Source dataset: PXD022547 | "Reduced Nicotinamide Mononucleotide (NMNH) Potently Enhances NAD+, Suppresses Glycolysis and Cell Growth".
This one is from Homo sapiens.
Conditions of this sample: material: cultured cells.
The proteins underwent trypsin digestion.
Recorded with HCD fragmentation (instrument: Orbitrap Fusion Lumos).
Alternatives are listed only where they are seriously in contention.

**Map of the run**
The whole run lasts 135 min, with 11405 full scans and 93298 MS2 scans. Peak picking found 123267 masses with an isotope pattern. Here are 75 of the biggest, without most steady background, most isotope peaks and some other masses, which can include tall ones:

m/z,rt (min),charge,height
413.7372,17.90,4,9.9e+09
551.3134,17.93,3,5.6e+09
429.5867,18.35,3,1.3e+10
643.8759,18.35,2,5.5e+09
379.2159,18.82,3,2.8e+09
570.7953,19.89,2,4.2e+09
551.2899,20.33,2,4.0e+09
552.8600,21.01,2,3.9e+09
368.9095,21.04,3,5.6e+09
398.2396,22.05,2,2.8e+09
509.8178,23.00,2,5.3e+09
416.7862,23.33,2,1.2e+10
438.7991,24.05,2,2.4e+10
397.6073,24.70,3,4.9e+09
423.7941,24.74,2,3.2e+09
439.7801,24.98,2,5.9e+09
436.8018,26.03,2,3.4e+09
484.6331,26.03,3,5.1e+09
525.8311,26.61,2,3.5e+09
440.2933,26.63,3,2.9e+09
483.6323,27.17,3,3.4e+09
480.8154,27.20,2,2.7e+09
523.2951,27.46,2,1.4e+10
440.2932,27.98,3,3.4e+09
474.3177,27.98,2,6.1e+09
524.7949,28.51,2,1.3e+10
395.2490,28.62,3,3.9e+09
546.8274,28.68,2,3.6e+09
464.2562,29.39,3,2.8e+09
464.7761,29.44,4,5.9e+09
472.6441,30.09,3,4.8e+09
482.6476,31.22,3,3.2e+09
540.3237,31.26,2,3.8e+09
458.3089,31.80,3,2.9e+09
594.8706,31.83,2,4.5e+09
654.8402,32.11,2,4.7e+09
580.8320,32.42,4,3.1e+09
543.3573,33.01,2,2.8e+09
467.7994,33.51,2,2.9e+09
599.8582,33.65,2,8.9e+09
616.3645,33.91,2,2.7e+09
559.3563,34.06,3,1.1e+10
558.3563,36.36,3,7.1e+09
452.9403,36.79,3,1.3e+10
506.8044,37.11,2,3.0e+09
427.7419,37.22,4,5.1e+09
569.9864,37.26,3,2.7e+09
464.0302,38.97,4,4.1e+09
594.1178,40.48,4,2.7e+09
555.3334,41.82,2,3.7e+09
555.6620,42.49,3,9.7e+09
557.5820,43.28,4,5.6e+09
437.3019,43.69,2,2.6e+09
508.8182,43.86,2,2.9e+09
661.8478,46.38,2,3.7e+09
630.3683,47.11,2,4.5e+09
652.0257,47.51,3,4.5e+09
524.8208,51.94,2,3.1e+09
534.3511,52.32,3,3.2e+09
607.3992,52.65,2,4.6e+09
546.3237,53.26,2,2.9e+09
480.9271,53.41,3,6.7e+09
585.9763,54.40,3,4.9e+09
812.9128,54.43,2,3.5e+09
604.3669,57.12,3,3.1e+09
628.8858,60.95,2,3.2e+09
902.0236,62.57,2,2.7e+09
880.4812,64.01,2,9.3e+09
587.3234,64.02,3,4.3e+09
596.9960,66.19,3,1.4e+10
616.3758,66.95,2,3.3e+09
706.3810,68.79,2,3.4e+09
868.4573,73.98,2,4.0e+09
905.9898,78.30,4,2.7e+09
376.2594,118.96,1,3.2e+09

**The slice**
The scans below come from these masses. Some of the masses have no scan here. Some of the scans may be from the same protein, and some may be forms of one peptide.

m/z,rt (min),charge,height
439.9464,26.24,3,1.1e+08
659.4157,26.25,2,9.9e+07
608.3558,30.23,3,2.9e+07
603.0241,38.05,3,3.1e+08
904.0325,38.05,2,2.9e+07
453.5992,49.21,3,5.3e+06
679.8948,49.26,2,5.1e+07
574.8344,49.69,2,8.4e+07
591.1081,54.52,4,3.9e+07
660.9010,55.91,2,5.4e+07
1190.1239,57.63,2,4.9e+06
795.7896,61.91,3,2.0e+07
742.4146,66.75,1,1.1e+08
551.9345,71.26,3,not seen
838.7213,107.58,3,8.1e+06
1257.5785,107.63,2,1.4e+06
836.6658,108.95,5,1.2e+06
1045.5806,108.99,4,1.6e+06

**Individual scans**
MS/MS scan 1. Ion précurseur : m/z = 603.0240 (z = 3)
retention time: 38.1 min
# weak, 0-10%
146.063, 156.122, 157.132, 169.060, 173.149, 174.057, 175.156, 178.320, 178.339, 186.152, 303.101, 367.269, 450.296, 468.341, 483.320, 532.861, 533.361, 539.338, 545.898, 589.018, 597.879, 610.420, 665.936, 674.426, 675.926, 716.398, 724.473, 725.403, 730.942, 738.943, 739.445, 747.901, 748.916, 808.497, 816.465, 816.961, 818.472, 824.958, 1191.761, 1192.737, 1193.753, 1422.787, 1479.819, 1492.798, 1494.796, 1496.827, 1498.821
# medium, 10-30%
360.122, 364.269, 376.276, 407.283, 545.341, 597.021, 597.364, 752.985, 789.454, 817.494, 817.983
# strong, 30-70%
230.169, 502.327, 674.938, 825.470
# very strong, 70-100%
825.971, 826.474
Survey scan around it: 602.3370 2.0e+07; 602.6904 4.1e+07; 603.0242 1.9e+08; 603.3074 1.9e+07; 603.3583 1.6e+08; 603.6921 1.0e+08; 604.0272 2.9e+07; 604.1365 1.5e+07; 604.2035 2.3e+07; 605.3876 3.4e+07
Best candidate: (ac)-MEGVEEK(tmt)K(tmt)K(tmt) [confident]
From: Large ribosomal subunit protein uL30 (RPL7, P18124)
Identified fragments:
mz,ion
376.276,y1 +K(tmt)
367.269,y2²⁺ +K(tmt)
545.898,y3²⁺ +K(tmt)
610.420,y4²⁺ +E
674.938,y5²⁺ +E
724.473,y6²⁺ +V
483.320,y6³⁺
752.985,y7²⁺ +G
502.327,y7³⁺
545.341,y8³⁺ +E
174.057,b1 +(ac)-M
303.101,b2 +E
360.122,b3 +G
716.398,b8²⁺
665.936,y5-H2O²⁺
808.497,y8-H2O²⁺
146.063,a1
597.021,parent-H2O³⁺
230.169,whole tag

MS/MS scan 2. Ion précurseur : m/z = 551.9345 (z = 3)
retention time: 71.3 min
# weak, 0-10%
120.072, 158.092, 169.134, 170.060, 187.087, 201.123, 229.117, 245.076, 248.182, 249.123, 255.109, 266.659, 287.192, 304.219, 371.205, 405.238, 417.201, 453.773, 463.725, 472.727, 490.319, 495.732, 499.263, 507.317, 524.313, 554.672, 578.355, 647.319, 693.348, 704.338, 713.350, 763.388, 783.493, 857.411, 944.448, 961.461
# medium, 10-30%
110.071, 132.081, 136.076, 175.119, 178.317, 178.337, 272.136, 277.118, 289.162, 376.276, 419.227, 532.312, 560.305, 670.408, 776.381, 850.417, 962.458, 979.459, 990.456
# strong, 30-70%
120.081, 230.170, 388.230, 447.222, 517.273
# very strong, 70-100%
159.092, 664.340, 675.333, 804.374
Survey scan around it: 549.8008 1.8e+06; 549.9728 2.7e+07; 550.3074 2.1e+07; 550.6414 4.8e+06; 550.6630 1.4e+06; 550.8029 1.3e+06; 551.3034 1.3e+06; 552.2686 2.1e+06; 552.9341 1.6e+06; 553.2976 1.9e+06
Best candidate: (tmt)-GC(cam)IDEWFEVNR [confident]
From: E3 ubiquitin-protein ligase ZNRF2 (ZNRF2, Q8NHG8)
Identified fragments:
mz,ion
175.119,y1 +R
289.162,y2 +N
388.230,y3 +V
517.273,y4 +E
664.340,y5 +F
850.417,y6 +W
979.459,y7 +E
287.192,b1 +(tmt)-G
447.222,b2 +C(cam)
560.305,b3 +I
675.333,b4 +D
804.374,b5 +E
990.456,b6 +W
158.092,y1-NH3
272.136,y2-NH3
371.205,y3-NH3
499.263,y4-H2O
647.319,y5-NH3
417.201,y6-NH3²⁺
961.461,y7-H2O
419.227,a2
532.312,a3
776.381,a5
962.458,a6
201.123,internal ID-CO
229.117,internal ID
245.076,internal DE
249.123,internal FE-CO
277.118,internal FE
120.081,immonium F
159.092,immonium W
230.170,whole tag

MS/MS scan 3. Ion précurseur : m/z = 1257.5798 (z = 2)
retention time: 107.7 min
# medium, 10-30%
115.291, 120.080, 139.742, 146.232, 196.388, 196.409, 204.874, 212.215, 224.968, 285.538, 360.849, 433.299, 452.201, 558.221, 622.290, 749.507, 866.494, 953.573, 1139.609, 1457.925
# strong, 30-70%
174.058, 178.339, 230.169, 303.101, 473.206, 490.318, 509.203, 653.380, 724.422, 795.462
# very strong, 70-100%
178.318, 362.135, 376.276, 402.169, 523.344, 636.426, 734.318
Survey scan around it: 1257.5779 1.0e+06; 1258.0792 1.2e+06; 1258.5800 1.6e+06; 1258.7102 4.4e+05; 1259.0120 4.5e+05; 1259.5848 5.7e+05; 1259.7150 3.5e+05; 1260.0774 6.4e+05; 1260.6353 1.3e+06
Best candidate: (ac)-MEVANFYYEADC(cam)LAAAYGGK(tmt) [confident]
From: CCAAT/enhancer-binding protein beta (CEBPB, P17676)
Identified fragments:
mz,ion
376.276,y1 +K(tmt)
433.299,y2 +G
490.318,y3 +G
653.380,y4 +Y
724.422,y5 +A
795.462,y6 +A
866.494,y7 +A
1139.609,y9 +C(cam)L
174.058,b1 +(ac)-M
303.101,b2 +E
402.169,b3 +V
473.206,b4 +A
734.318,b6 +NF
120.080,immonium F
230.169,whole tag

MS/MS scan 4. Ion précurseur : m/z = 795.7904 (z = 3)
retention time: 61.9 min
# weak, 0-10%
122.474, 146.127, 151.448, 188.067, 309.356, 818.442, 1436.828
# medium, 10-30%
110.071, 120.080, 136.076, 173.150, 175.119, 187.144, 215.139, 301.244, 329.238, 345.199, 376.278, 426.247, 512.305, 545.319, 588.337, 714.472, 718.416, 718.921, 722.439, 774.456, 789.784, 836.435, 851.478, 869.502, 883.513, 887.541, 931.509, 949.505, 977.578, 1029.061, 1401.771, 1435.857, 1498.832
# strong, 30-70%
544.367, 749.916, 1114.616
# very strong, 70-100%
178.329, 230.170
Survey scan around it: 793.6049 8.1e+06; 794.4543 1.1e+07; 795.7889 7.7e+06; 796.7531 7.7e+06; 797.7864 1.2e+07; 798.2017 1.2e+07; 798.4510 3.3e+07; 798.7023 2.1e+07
Best candidate: (tmt)-VLTSGSLPPEK(tmt)SGEIWAR [fairly confident]
From: Cleavage stimulation factor subunit 3 (CSTF3, Q12996)
Identified fragments:
mz,ion
175.119,y1 +R
545.319,y4 +IWA
588.337,y8²⁺
1401.771,y10 +PE
1498.832,y11 +P
749.916,y11²⁺
1029.061,y17²⁺
329.238,b1 +(tmt)-V
774.456,b6
887.541,b7 +L
977.578,b15²⁺
301.244,a1
789.784,parent-H2O³⁺
230.170,whole tag

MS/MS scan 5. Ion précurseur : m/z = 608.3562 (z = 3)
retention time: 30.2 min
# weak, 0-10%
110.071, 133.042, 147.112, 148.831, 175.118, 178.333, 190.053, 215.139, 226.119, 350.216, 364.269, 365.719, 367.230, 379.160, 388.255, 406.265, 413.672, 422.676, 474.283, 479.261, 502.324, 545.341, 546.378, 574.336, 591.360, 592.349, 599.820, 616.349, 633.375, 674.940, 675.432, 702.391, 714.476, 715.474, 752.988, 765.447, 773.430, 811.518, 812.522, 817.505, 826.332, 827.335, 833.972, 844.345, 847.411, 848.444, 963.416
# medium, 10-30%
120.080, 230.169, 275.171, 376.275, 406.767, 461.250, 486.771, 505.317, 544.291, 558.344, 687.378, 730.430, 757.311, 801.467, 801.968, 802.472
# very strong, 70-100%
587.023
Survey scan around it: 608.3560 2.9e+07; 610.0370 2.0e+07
Compared with scan 1, the neutral mass is about 16.00 Da heavier. The peaks in common include scan 1's y1, y5²⁺, y7²⁺, y7³⁺ and y8³⁺. Moved by the same mass: scan 1's b1 to 190.053.
Best candidate: (ac)-M(ox)EGVEEK(tmt)K(tmt)K(tmt) [fairly confident]
From: Large ribosomal subunit protein uL30 (RPL7, P18124)
Identified fragments:
mz,ion
376.275,y1 +K(tmt)
674.940,y5²⁺
752.988,y7²⁺ +GV
502.324,y7³⁺
817.505,y8²⁺ +E
545.341,y8³⁺
190.053,b1 +(ac)-M(ox)
715.474,y6-H2O²⁺
587.023,parent-CH4SO³⁺
230.169,whole tag

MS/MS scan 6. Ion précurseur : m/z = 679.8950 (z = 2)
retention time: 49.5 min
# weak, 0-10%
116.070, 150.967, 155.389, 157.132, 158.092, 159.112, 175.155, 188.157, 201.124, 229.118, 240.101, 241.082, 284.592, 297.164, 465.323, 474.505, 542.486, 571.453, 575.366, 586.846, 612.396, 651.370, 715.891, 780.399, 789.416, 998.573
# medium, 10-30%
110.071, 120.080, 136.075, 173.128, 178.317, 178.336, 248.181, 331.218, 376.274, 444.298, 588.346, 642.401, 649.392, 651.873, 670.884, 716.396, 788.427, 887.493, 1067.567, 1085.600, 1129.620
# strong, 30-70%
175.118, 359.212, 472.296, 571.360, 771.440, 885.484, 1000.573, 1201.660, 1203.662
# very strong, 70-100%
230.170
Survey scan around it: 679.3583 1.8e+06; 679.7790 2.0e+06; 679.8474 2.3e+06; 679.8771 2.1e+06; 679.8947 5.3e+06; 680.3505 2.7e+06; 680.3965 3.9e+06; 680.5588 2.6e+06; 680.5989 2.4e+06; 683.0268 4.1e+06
Best candidate: (tmt)-ELVAENLSVR [confident]
From: Cdc42-interacting protein 4 (TRIP10, Q15642)
Identified fragments:
mz,ion
175.118,y1 +R
588.346,y5
788.427,y7 +AE
887.493,y8 +V
1000.573,y9 +L
359.212,b1 +(tmt)-E
472.296,b2 +L
571.360,b3 +V
642.401,b4 +A
771.440,b5 +E
885.484,b6 +N
998.573,b7 +L
1085.600,b8 +S
158.092,y1-NH3
331.218,a1
444.298,a2
670.884,parent-H2O²⁺
173.128,internal LS-CO
201.124,internal LS
230.170,whole tag

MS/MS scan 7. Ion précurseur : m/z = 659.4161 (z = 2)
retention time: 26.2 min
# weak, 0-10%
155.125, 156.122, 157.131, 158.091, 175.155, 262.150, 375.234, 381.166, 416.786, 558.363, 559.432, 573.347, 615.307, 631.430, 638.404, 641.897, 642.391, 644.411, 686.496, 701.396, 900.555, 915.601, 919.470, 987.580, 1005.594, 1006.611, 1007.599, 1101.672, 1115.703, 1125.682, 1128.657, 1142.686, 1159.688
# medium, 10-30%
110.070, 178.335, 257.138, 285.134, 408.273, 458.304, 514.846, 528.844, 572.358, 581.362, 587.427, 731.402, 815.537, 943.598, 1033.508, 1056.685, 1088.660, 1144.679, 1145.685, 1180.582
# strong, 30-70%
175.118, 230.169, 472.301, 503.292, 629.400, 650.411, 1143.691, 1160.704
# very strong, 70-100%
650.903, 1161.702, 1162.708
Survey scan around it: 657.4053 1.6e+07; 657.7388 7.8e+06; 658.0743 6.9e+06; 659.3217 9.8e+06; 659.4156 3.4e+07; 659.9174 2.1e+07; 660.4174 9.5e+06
Best candidate: (tmt)-K(tmt)VEQLSR [confident]
From: CCAAT/enhancer-binding protein beta (CEBPB, P17676)
Identified fragments:
mz,ion
175.118,y1 +R
262.150,y2 +S
375.234,y3 +L
503.292,y4 +Q
731.402,y6 +VE
587.427,b1 +(tmt)-K(tmt)
686.496,b2 +V
815.537,b3 +E
943.598,b4 +Q
472.301,b4²⁺
1056.685,b5 +L
528.844,b5²⁺
572.358,b6²⁺ +S
158.091,y1-NH3
615.307,y5-NH3
559.432,a1
915.601,a4
650.411,parent-H2O²⁺
650.903,parent-NH3²⁺
230.169,whole tag

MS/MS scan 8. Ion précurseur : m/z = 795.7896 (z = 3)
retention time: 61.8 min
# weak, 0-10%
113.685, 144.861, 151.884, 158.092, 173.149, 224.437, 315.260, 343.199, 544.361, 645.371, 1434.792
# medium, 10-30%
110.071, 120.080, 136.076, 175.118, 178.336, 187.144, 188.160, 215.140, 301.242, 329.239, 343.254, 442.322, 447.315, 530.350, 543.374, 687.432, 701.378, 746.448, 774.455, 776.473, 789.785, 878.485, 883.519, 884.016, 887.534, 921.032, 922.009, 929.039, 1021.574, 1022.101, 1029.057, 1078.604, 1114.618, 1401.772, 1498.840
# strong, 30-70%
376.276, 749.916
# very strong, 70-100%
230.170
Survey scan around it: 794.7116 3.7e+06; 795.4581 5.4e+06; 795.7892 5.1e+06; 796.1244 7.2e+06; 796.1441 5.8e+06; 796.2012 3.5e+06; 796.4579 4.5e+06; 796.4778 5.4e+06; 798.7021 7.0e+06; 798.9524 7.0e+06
The same precursor as scan 4 and at about the same time. Recurring here: scan 4's b1, b6, b7, y1, y10, y11, y11²⁺ and y17²⁺.
Best candidate: (tmt)-VLTSGSLPPEK(tmt)SGEIWAR [confident]
From: Cleavage stimulation factor subunit 3 (CSTF3, Q12996)
Identified fragments:
mz,ion
175.118,y1 +R
1401.772,y10
701.378,y10²⁺
1498.840,y11 +P
749.916,y11²⁺
878.485,y14²⁺ +GSL
922.009,y15²⁺ +S
1029.057,y17²⁺ +LT
329.239,b1 +(tmt)-V
442.322,b2 +L
543.374,b3 +T
687.432,b5 +SG
774.455,b6 +S
887.534,b7 +L
921.032,b14²⁺
158.092,y1-NH3
301.242,a1
789.785,parent-H2O³⁺
230.170,whole tag

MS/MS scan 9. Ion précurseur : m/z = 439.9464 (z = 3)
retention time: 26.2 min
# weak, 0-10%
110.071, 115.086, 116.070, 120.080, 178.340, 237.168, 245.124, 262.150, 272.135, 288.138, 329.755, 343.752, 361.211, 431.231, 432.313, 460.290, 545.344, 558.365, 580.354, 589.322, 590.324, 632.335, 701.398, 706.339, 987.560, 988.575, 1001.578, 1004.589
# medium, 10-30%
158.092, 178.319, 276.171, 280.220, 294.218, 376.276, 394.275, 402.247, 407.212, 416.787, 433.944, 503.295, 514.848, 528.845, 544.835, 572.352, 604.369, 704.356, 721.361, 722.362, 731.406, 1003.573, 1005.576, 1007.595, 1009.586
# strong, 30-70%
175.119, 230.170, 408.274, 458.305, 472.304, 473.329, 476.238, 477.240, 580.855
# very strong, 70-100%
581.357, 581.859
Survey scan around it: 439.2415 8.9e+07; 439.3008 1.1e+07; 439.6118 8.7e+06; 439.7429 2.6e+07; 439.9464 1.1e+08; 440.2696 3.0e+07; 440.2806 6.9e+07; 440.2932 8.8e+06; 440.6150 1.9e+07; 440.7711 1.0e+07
The same neutral mass as scan 7, at another charge and at about the same time. The peaks in common include that scan's b4²⁺, b5²⁺, y1, y2, y4 and y6.
Best candidate: (tmt)-K(tmt)VEQLSR [confident]
From: CCAAT/enhancer-binding protein beta (CEBPB, P17676)
Identified fragments:
mz,ion
175.119,y1 +R
262.150,y2 +S
503.295,y4 +QL
632.335,y5 +E
731.406,y6 +V
294.218,b1²⁺ +(tmt)-K(tmt)
343.752,b2²⁺ +V
408.274,b3²⁺ +E
472.304,b4²⁺ +Q
528.845,b5²⁺ +L
158.092,y1-NH3
245.124,y2-NH3
433.944,parent-H2O³⁺
230.170,whole tag

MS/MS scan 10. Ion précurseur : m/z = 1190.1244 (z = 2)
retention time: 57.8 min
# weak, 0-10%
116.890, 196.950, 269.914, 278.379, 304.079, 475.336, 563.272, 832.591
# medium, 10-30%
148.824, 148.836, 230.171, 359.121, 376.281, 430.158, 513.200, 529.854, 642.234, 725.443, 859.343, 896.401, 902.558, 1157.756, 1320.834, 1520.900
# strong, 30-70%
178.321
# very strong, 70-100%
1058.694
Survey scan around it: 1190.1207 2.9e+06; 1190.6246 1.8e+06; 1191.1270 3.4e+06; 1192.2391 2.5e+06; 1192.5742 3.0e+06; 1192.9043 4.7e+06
Best candidate: (ac)-SGDGATEQAAEYVPEK(tmt)VK(tmt) [confident]
From: Cleavage stimulation factor subunit 3 (CSTF3, Q12996)
Identified fragments:
mz,ion
376.281,y1 +K(tmt)
475.336,y2 +V
832.591,y3 +K(tmt)
1058.694,y5 +PE
1157.756,y6 +V
1320.834,y7 +Y
1520.900,y9 +AE
359.121,b4
430.158,b5 +A
859.343,b9
513.200,b6-H2O
642.234,b7-H2O
230.171,whole tag

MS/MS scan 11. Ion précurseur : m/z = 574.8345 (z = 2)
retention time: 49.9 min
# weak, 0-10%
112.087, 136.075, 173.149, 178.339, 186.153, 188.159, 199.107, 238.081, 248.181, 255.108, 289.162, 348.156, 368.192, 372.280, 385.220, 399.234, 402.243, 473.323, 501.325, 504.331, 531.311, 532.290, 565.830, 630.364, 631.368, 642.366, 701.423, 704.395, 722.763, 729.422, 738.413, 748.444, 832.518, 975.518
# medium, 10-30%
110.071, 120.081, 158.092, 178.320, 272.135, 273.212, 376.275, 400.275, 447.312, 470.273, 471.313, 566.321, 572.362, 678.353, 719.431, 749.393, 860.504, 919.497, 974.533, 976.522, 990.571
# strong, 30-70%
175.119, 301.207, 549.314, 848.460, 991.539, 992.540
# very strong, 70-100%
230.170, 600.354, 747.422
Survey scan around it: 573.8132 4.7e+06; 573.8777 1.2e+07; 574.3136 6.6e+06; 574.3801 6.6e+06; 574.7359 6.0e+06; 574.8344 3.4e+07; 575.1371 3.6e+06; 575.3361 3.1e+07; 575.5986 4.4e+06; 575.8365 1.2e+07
Best candidate: (tmt)-AVAEFLNR [confident]
From: Transcription factor AP-2-alpha (TFAP2A, P05549)
Identified fragments:
mz,ion
175.119,y1 +R
289.162,y2 +N
402.243,y3 +L
549.314,y4 +F
678.353,y5 +E
749.393,y6 +A
848.460,y7 +V
301.207,b1 +(tmt)-A
400.275,b2 +V
471.313,b3 +A
600.354,b4 +E
747.422,b5 +F
860.504,b6 +L
158.092,y1-NH3
272.135,y2-NH3
385.220,y3-NH3
532.290,y4-NH3
273.212,a1
372.280,a2
572.362,a4
719.431,a5
565.830,parent-H2O²⁺
566.321,parent-NH3²⁺
348.156,internal AEF
112.087,immonium R-NH3
120.081,immonium F
230.170,whole tag

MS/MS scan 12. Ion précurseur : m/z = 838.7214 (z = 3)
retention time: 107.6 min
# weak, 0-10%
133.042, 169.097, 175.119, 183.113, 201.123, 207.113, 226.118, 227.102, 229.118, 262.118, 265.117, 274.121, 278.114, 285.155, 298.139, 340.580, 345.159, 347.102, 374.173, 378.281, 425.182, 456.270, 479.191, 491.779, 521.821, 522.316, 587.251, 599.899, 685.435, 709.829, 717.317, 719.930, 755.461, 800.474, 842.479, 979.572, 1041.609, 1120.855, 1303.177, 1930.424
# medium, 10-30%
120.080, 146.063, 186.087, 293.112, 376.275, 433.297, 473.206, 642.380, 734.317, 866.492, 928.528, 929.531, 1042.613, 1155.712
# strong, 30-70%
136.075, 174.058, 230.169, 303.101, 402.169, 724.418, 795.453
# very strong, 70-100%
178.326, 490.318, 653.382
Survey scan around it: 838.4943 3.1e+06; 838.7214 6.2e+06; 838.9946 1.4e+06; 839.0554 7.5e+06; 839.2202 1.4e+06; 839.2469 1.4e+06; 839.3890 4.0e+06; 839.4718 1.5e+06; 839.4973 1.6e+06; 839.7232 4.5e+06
Same neutral mass as scan 3, at another charge and at about the same time. Shared peaks include that scan's b6, y1, y2, y3, y4, y5, y6 and y7.
Best candidate: (ac)-MEVANFYYEADC(cam)LAAAYGGK(tmt) [confident]
From: CCAAT/enhancer-binding protein beta (CEBPB, P17676)
Identified fragments:
mz,ion
376.275,y1 +K(tmt)
433.297,y2 +G
490.318,y3 +G
653.382,y4 +Y
724.418,y5 +A
795.453,y6 +A
866.492,y7 +A
979.572,y8 +L
174.058,b1 +(ac)-M
303.101,b2 +E
402.169,b3 +V
473.206,b4 +A
587.251,b5 +N
734.317,b6 +F
146.063,a1
374.173,a3
186.087,internal AN
201.123,internal EV-CO
229.118,internal EV
262.118,internal NF
265.117,internal YE-CO
274.121,internal C(cam)L
278.114,internal YGG
285.155,internal VAN
293.112,internal YE
345.159,internal C(cam)LA
347.102,internal ADC(cam)
425.182,internal NFY
120.080,immonium F
133.042,immonium C(cam)
136.075,immonium Y
230.169,whole tag

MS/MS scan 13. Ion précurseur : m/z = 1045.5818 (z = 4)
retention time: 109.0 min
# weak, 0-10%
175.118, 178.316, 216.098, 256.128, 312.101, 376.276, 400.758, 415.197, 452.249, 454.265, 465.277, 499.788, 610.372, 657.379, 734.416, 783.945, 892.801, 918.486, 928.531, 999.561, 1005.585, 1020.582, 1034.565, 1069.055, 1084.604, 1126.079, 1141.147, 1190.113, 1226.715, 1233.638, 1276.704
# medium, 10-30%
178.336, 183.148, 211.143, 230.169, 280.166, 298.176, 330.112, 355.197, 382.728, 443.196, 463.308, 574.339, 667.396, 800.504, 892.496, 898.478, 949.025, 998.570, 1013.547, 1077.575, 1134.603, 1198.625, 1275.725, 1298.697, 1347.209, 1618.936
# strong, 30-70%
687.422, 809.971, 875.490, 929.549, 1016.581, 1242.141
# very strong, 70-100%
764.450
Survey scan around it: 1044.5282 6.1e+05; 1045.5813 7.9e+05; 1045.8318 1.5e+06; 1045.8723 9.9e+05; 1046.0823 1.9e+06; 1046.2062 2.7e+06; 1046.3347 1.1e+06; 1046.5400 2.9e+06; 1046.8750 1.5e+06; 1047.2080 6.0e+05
Best candidate: (tmt)-TATALLESPLSATVEDALQSFLK(tmt)AEELQPGFSK(tmt) [fairly confident]
From: Regulator of microtubule dynamics protein 3 (RMDN3, Q96TC7)
Identified fragments:
mz,ion
376.276,y1 +K(tmt)
463.308,y2 +S
610.372,y3 +F
667.396,y4 +G
764.450,y5 +P
382.728,y5²⁺
1005.585,y7 +LQ
574.339,b4
687.422,b5 +L
800.504,b6 +L
929.549,b7 +E
1016.581,b8 +S
1226.715,b10 +PL
998.570,b8-H2O
280.166,internal SPL-H2O
298.176,internal SPL
230.169,whole tag

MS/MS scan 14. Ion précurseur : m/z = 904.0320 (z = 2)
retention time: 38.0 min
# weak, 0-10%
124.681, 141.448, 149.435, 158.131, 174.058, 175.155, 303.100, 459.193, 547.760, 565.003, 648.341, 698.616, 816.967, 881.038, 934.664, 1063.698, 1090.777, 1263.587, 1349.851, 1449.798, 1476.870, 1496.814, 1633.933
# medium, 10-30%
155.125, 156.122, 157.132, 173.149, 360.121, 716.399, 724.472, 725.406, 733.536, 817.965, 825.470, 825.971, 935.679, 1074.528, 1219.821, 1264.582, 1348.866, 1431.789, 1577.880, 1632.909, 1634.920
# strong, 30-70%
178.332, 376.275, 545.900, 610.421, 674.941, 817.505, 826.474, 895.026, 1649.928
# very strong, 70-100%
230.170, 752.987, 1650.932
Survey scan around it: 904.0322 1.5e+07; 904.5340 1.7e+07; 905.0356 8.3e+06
The same neutral mass as scan 1, in a different charge state and at about the same time. Shared peaks include that scan's b2, b3, b8²⁺, y1, y4²⁺, y5²⁺, y6²⁺ and y7²⁺.
Best candidate: (ac)-MEGVEEK(tmt)K(tmt)K(tmt) [confident]
From: Large ribosomal subunit protein uL30 (RPL7, P18124)
Identified fragments:
mz,ion
376.275,y1 +K(tmt)
733.536,y2 +K(tmt)
1090.777,y3 +K(tmt)
1219.821,y4 +E
610.421,y4²⁺
1348.866,y5 +E
674.941,y5²⁺
724.472,y6²⁺ +V
752.987,y7²⁺ +G
817.505,y8²⁺ +E
174.058,b1 +(ac)-M
303.100,b2 +E
360.121,b3 +G
459.193,b4 +V
1074.528,b7 +EEK(tmt)
1431.789,b8 +K(tmt)
716.399,b8²⁺
895.026,parent-H2O²⁺
230.170,whole tag

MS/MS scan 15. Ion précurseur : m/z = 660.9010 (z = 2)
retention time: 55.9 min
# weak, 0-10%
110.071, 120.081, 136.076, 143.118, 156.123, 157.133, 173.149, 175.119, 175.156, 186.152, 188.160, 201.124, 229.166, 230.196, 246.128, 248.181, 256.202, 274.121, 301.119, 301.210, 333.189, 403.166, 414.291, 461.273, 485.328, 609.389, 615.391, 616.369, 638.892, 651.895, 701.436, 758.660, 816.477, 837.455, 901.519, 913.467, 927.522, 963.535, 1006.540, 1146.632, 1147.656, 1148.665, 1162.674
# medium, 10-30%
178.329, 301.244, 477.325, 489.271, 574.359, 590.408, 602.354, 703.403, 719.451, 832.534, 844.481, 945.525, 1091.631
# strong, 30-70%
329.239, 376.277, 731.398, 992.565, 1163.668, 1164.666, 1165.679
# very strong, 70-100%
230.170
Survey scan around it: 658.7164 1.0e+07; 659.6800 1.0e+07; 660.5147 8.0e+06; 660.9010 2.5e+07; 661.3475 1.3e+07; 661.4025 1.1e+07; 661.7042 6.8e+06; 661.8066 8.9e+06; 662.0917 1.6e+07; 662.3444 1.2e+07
Best candidate: (tmt)-VC(cam)LELTK(tmt) [confident]
From: Cdc42-interacting protein 4 (TRIP10, Q15642)
Identified fragments:
mz,ion
376.277,y1 +K(tmt)
477.325,y2 +T
590.408,y3 +L
719.451,y4 +E
832.534,y5 +L
992.565,y6 +C(cam)
329.239,b1 +(tmt)-V
489.271,b2 +C(cam)
602.354,b3 +L
731.398,b4 +E
844.481,b5 +L
945.525,b6 +T
701.436,y4-H2O
927.522,b6-H2O
301.244,a1
461.273,a2
574.359,a3
703.403,a4
651.895,parent-H2O²⁺
246.128,internal C(cam)L-CO
274.121,internal C(cam)L
403.166,internal C(cam)LE
230.170,whole tag

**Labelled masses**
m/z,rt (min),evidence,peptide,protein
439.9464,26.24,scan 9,(tmt)-K(tmt)VEQLSR,CEBPB
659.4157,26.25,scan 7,(tmt)-K(tmt)VEQLSR,CEBPB
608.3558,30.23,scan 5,(ac)-M(ox)EGVEEK(tmt)K(tmt)K(tmt),RPL7
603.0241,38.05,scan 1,(ac)-MEGVEEK(tmt)K(tmt)K(tmt),RPL7
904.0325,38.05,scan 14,(ac)-MEGVEEK(tmt)K(tmt)K(tmt),RPL7
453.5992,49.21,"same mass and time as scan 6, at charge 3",(tmt)-ELVAENLSVR,TRIP10
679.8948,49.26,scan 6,(tmt)-ELVAENLSVR,TRIP10
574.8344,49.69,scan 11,(tmt)-AVAEFLNR,TFAP2A
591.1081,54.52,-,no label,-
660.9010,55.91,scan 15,(tmt)-VC(cam)LELTK(tmt),TRIP10
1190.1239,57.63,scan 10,(ac)-SGDGATEQAAEYVPEK(tmt)VK(tmt),CSTF3
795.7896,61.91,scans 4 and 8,(tmt)-VLTSGSLPPEK(tmt)SGEIWAR,CSTF3
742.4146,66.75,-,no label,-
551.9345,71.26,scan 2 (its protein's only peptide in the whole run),(tmt)-GC(cam)IDEWFEVNR,ZNRF2 (rests on one peptide)
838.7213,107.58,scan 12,(ac)-MEVANFYYEADC(cam)LAAAYGGK(tmt),CEBPB
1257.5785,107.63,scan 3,(ac)-MEVANFYYEADC(cam)LAAAYGGK(tmt),CEBPB
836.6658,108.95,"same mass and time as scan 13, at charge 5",(tmt)-TATALLESPLSATVEDALQSFLK(tmt)AEELQPGFSK(tmt),RMDN3
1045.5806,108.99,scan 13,(tmt)-TATALLESPLSATVEDALQSFLK(tmt)AEELQPGFSK(tmt),RMDN3

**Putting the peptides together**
- Scans 3, 7, 9 and 12: 2 peptides of CCAAT/enhancer-binding protein beta (CEBPB, P17676). These scans cover residues 24-43 and 316-322 of its 345 residues.
- Scans 4, 8 and 10: 2 peptides of Cleavage stimulation factor subunit 3 (CSTF3, Q12996). These scans cover residues 2-19 and 470-487 of its 717 residues.
- Scans 6 and 15: 2 peptides of Cdc42-interacting protein 4 (TRIP10, Q15642). These scans cover residues 88-104 of its 601 residues.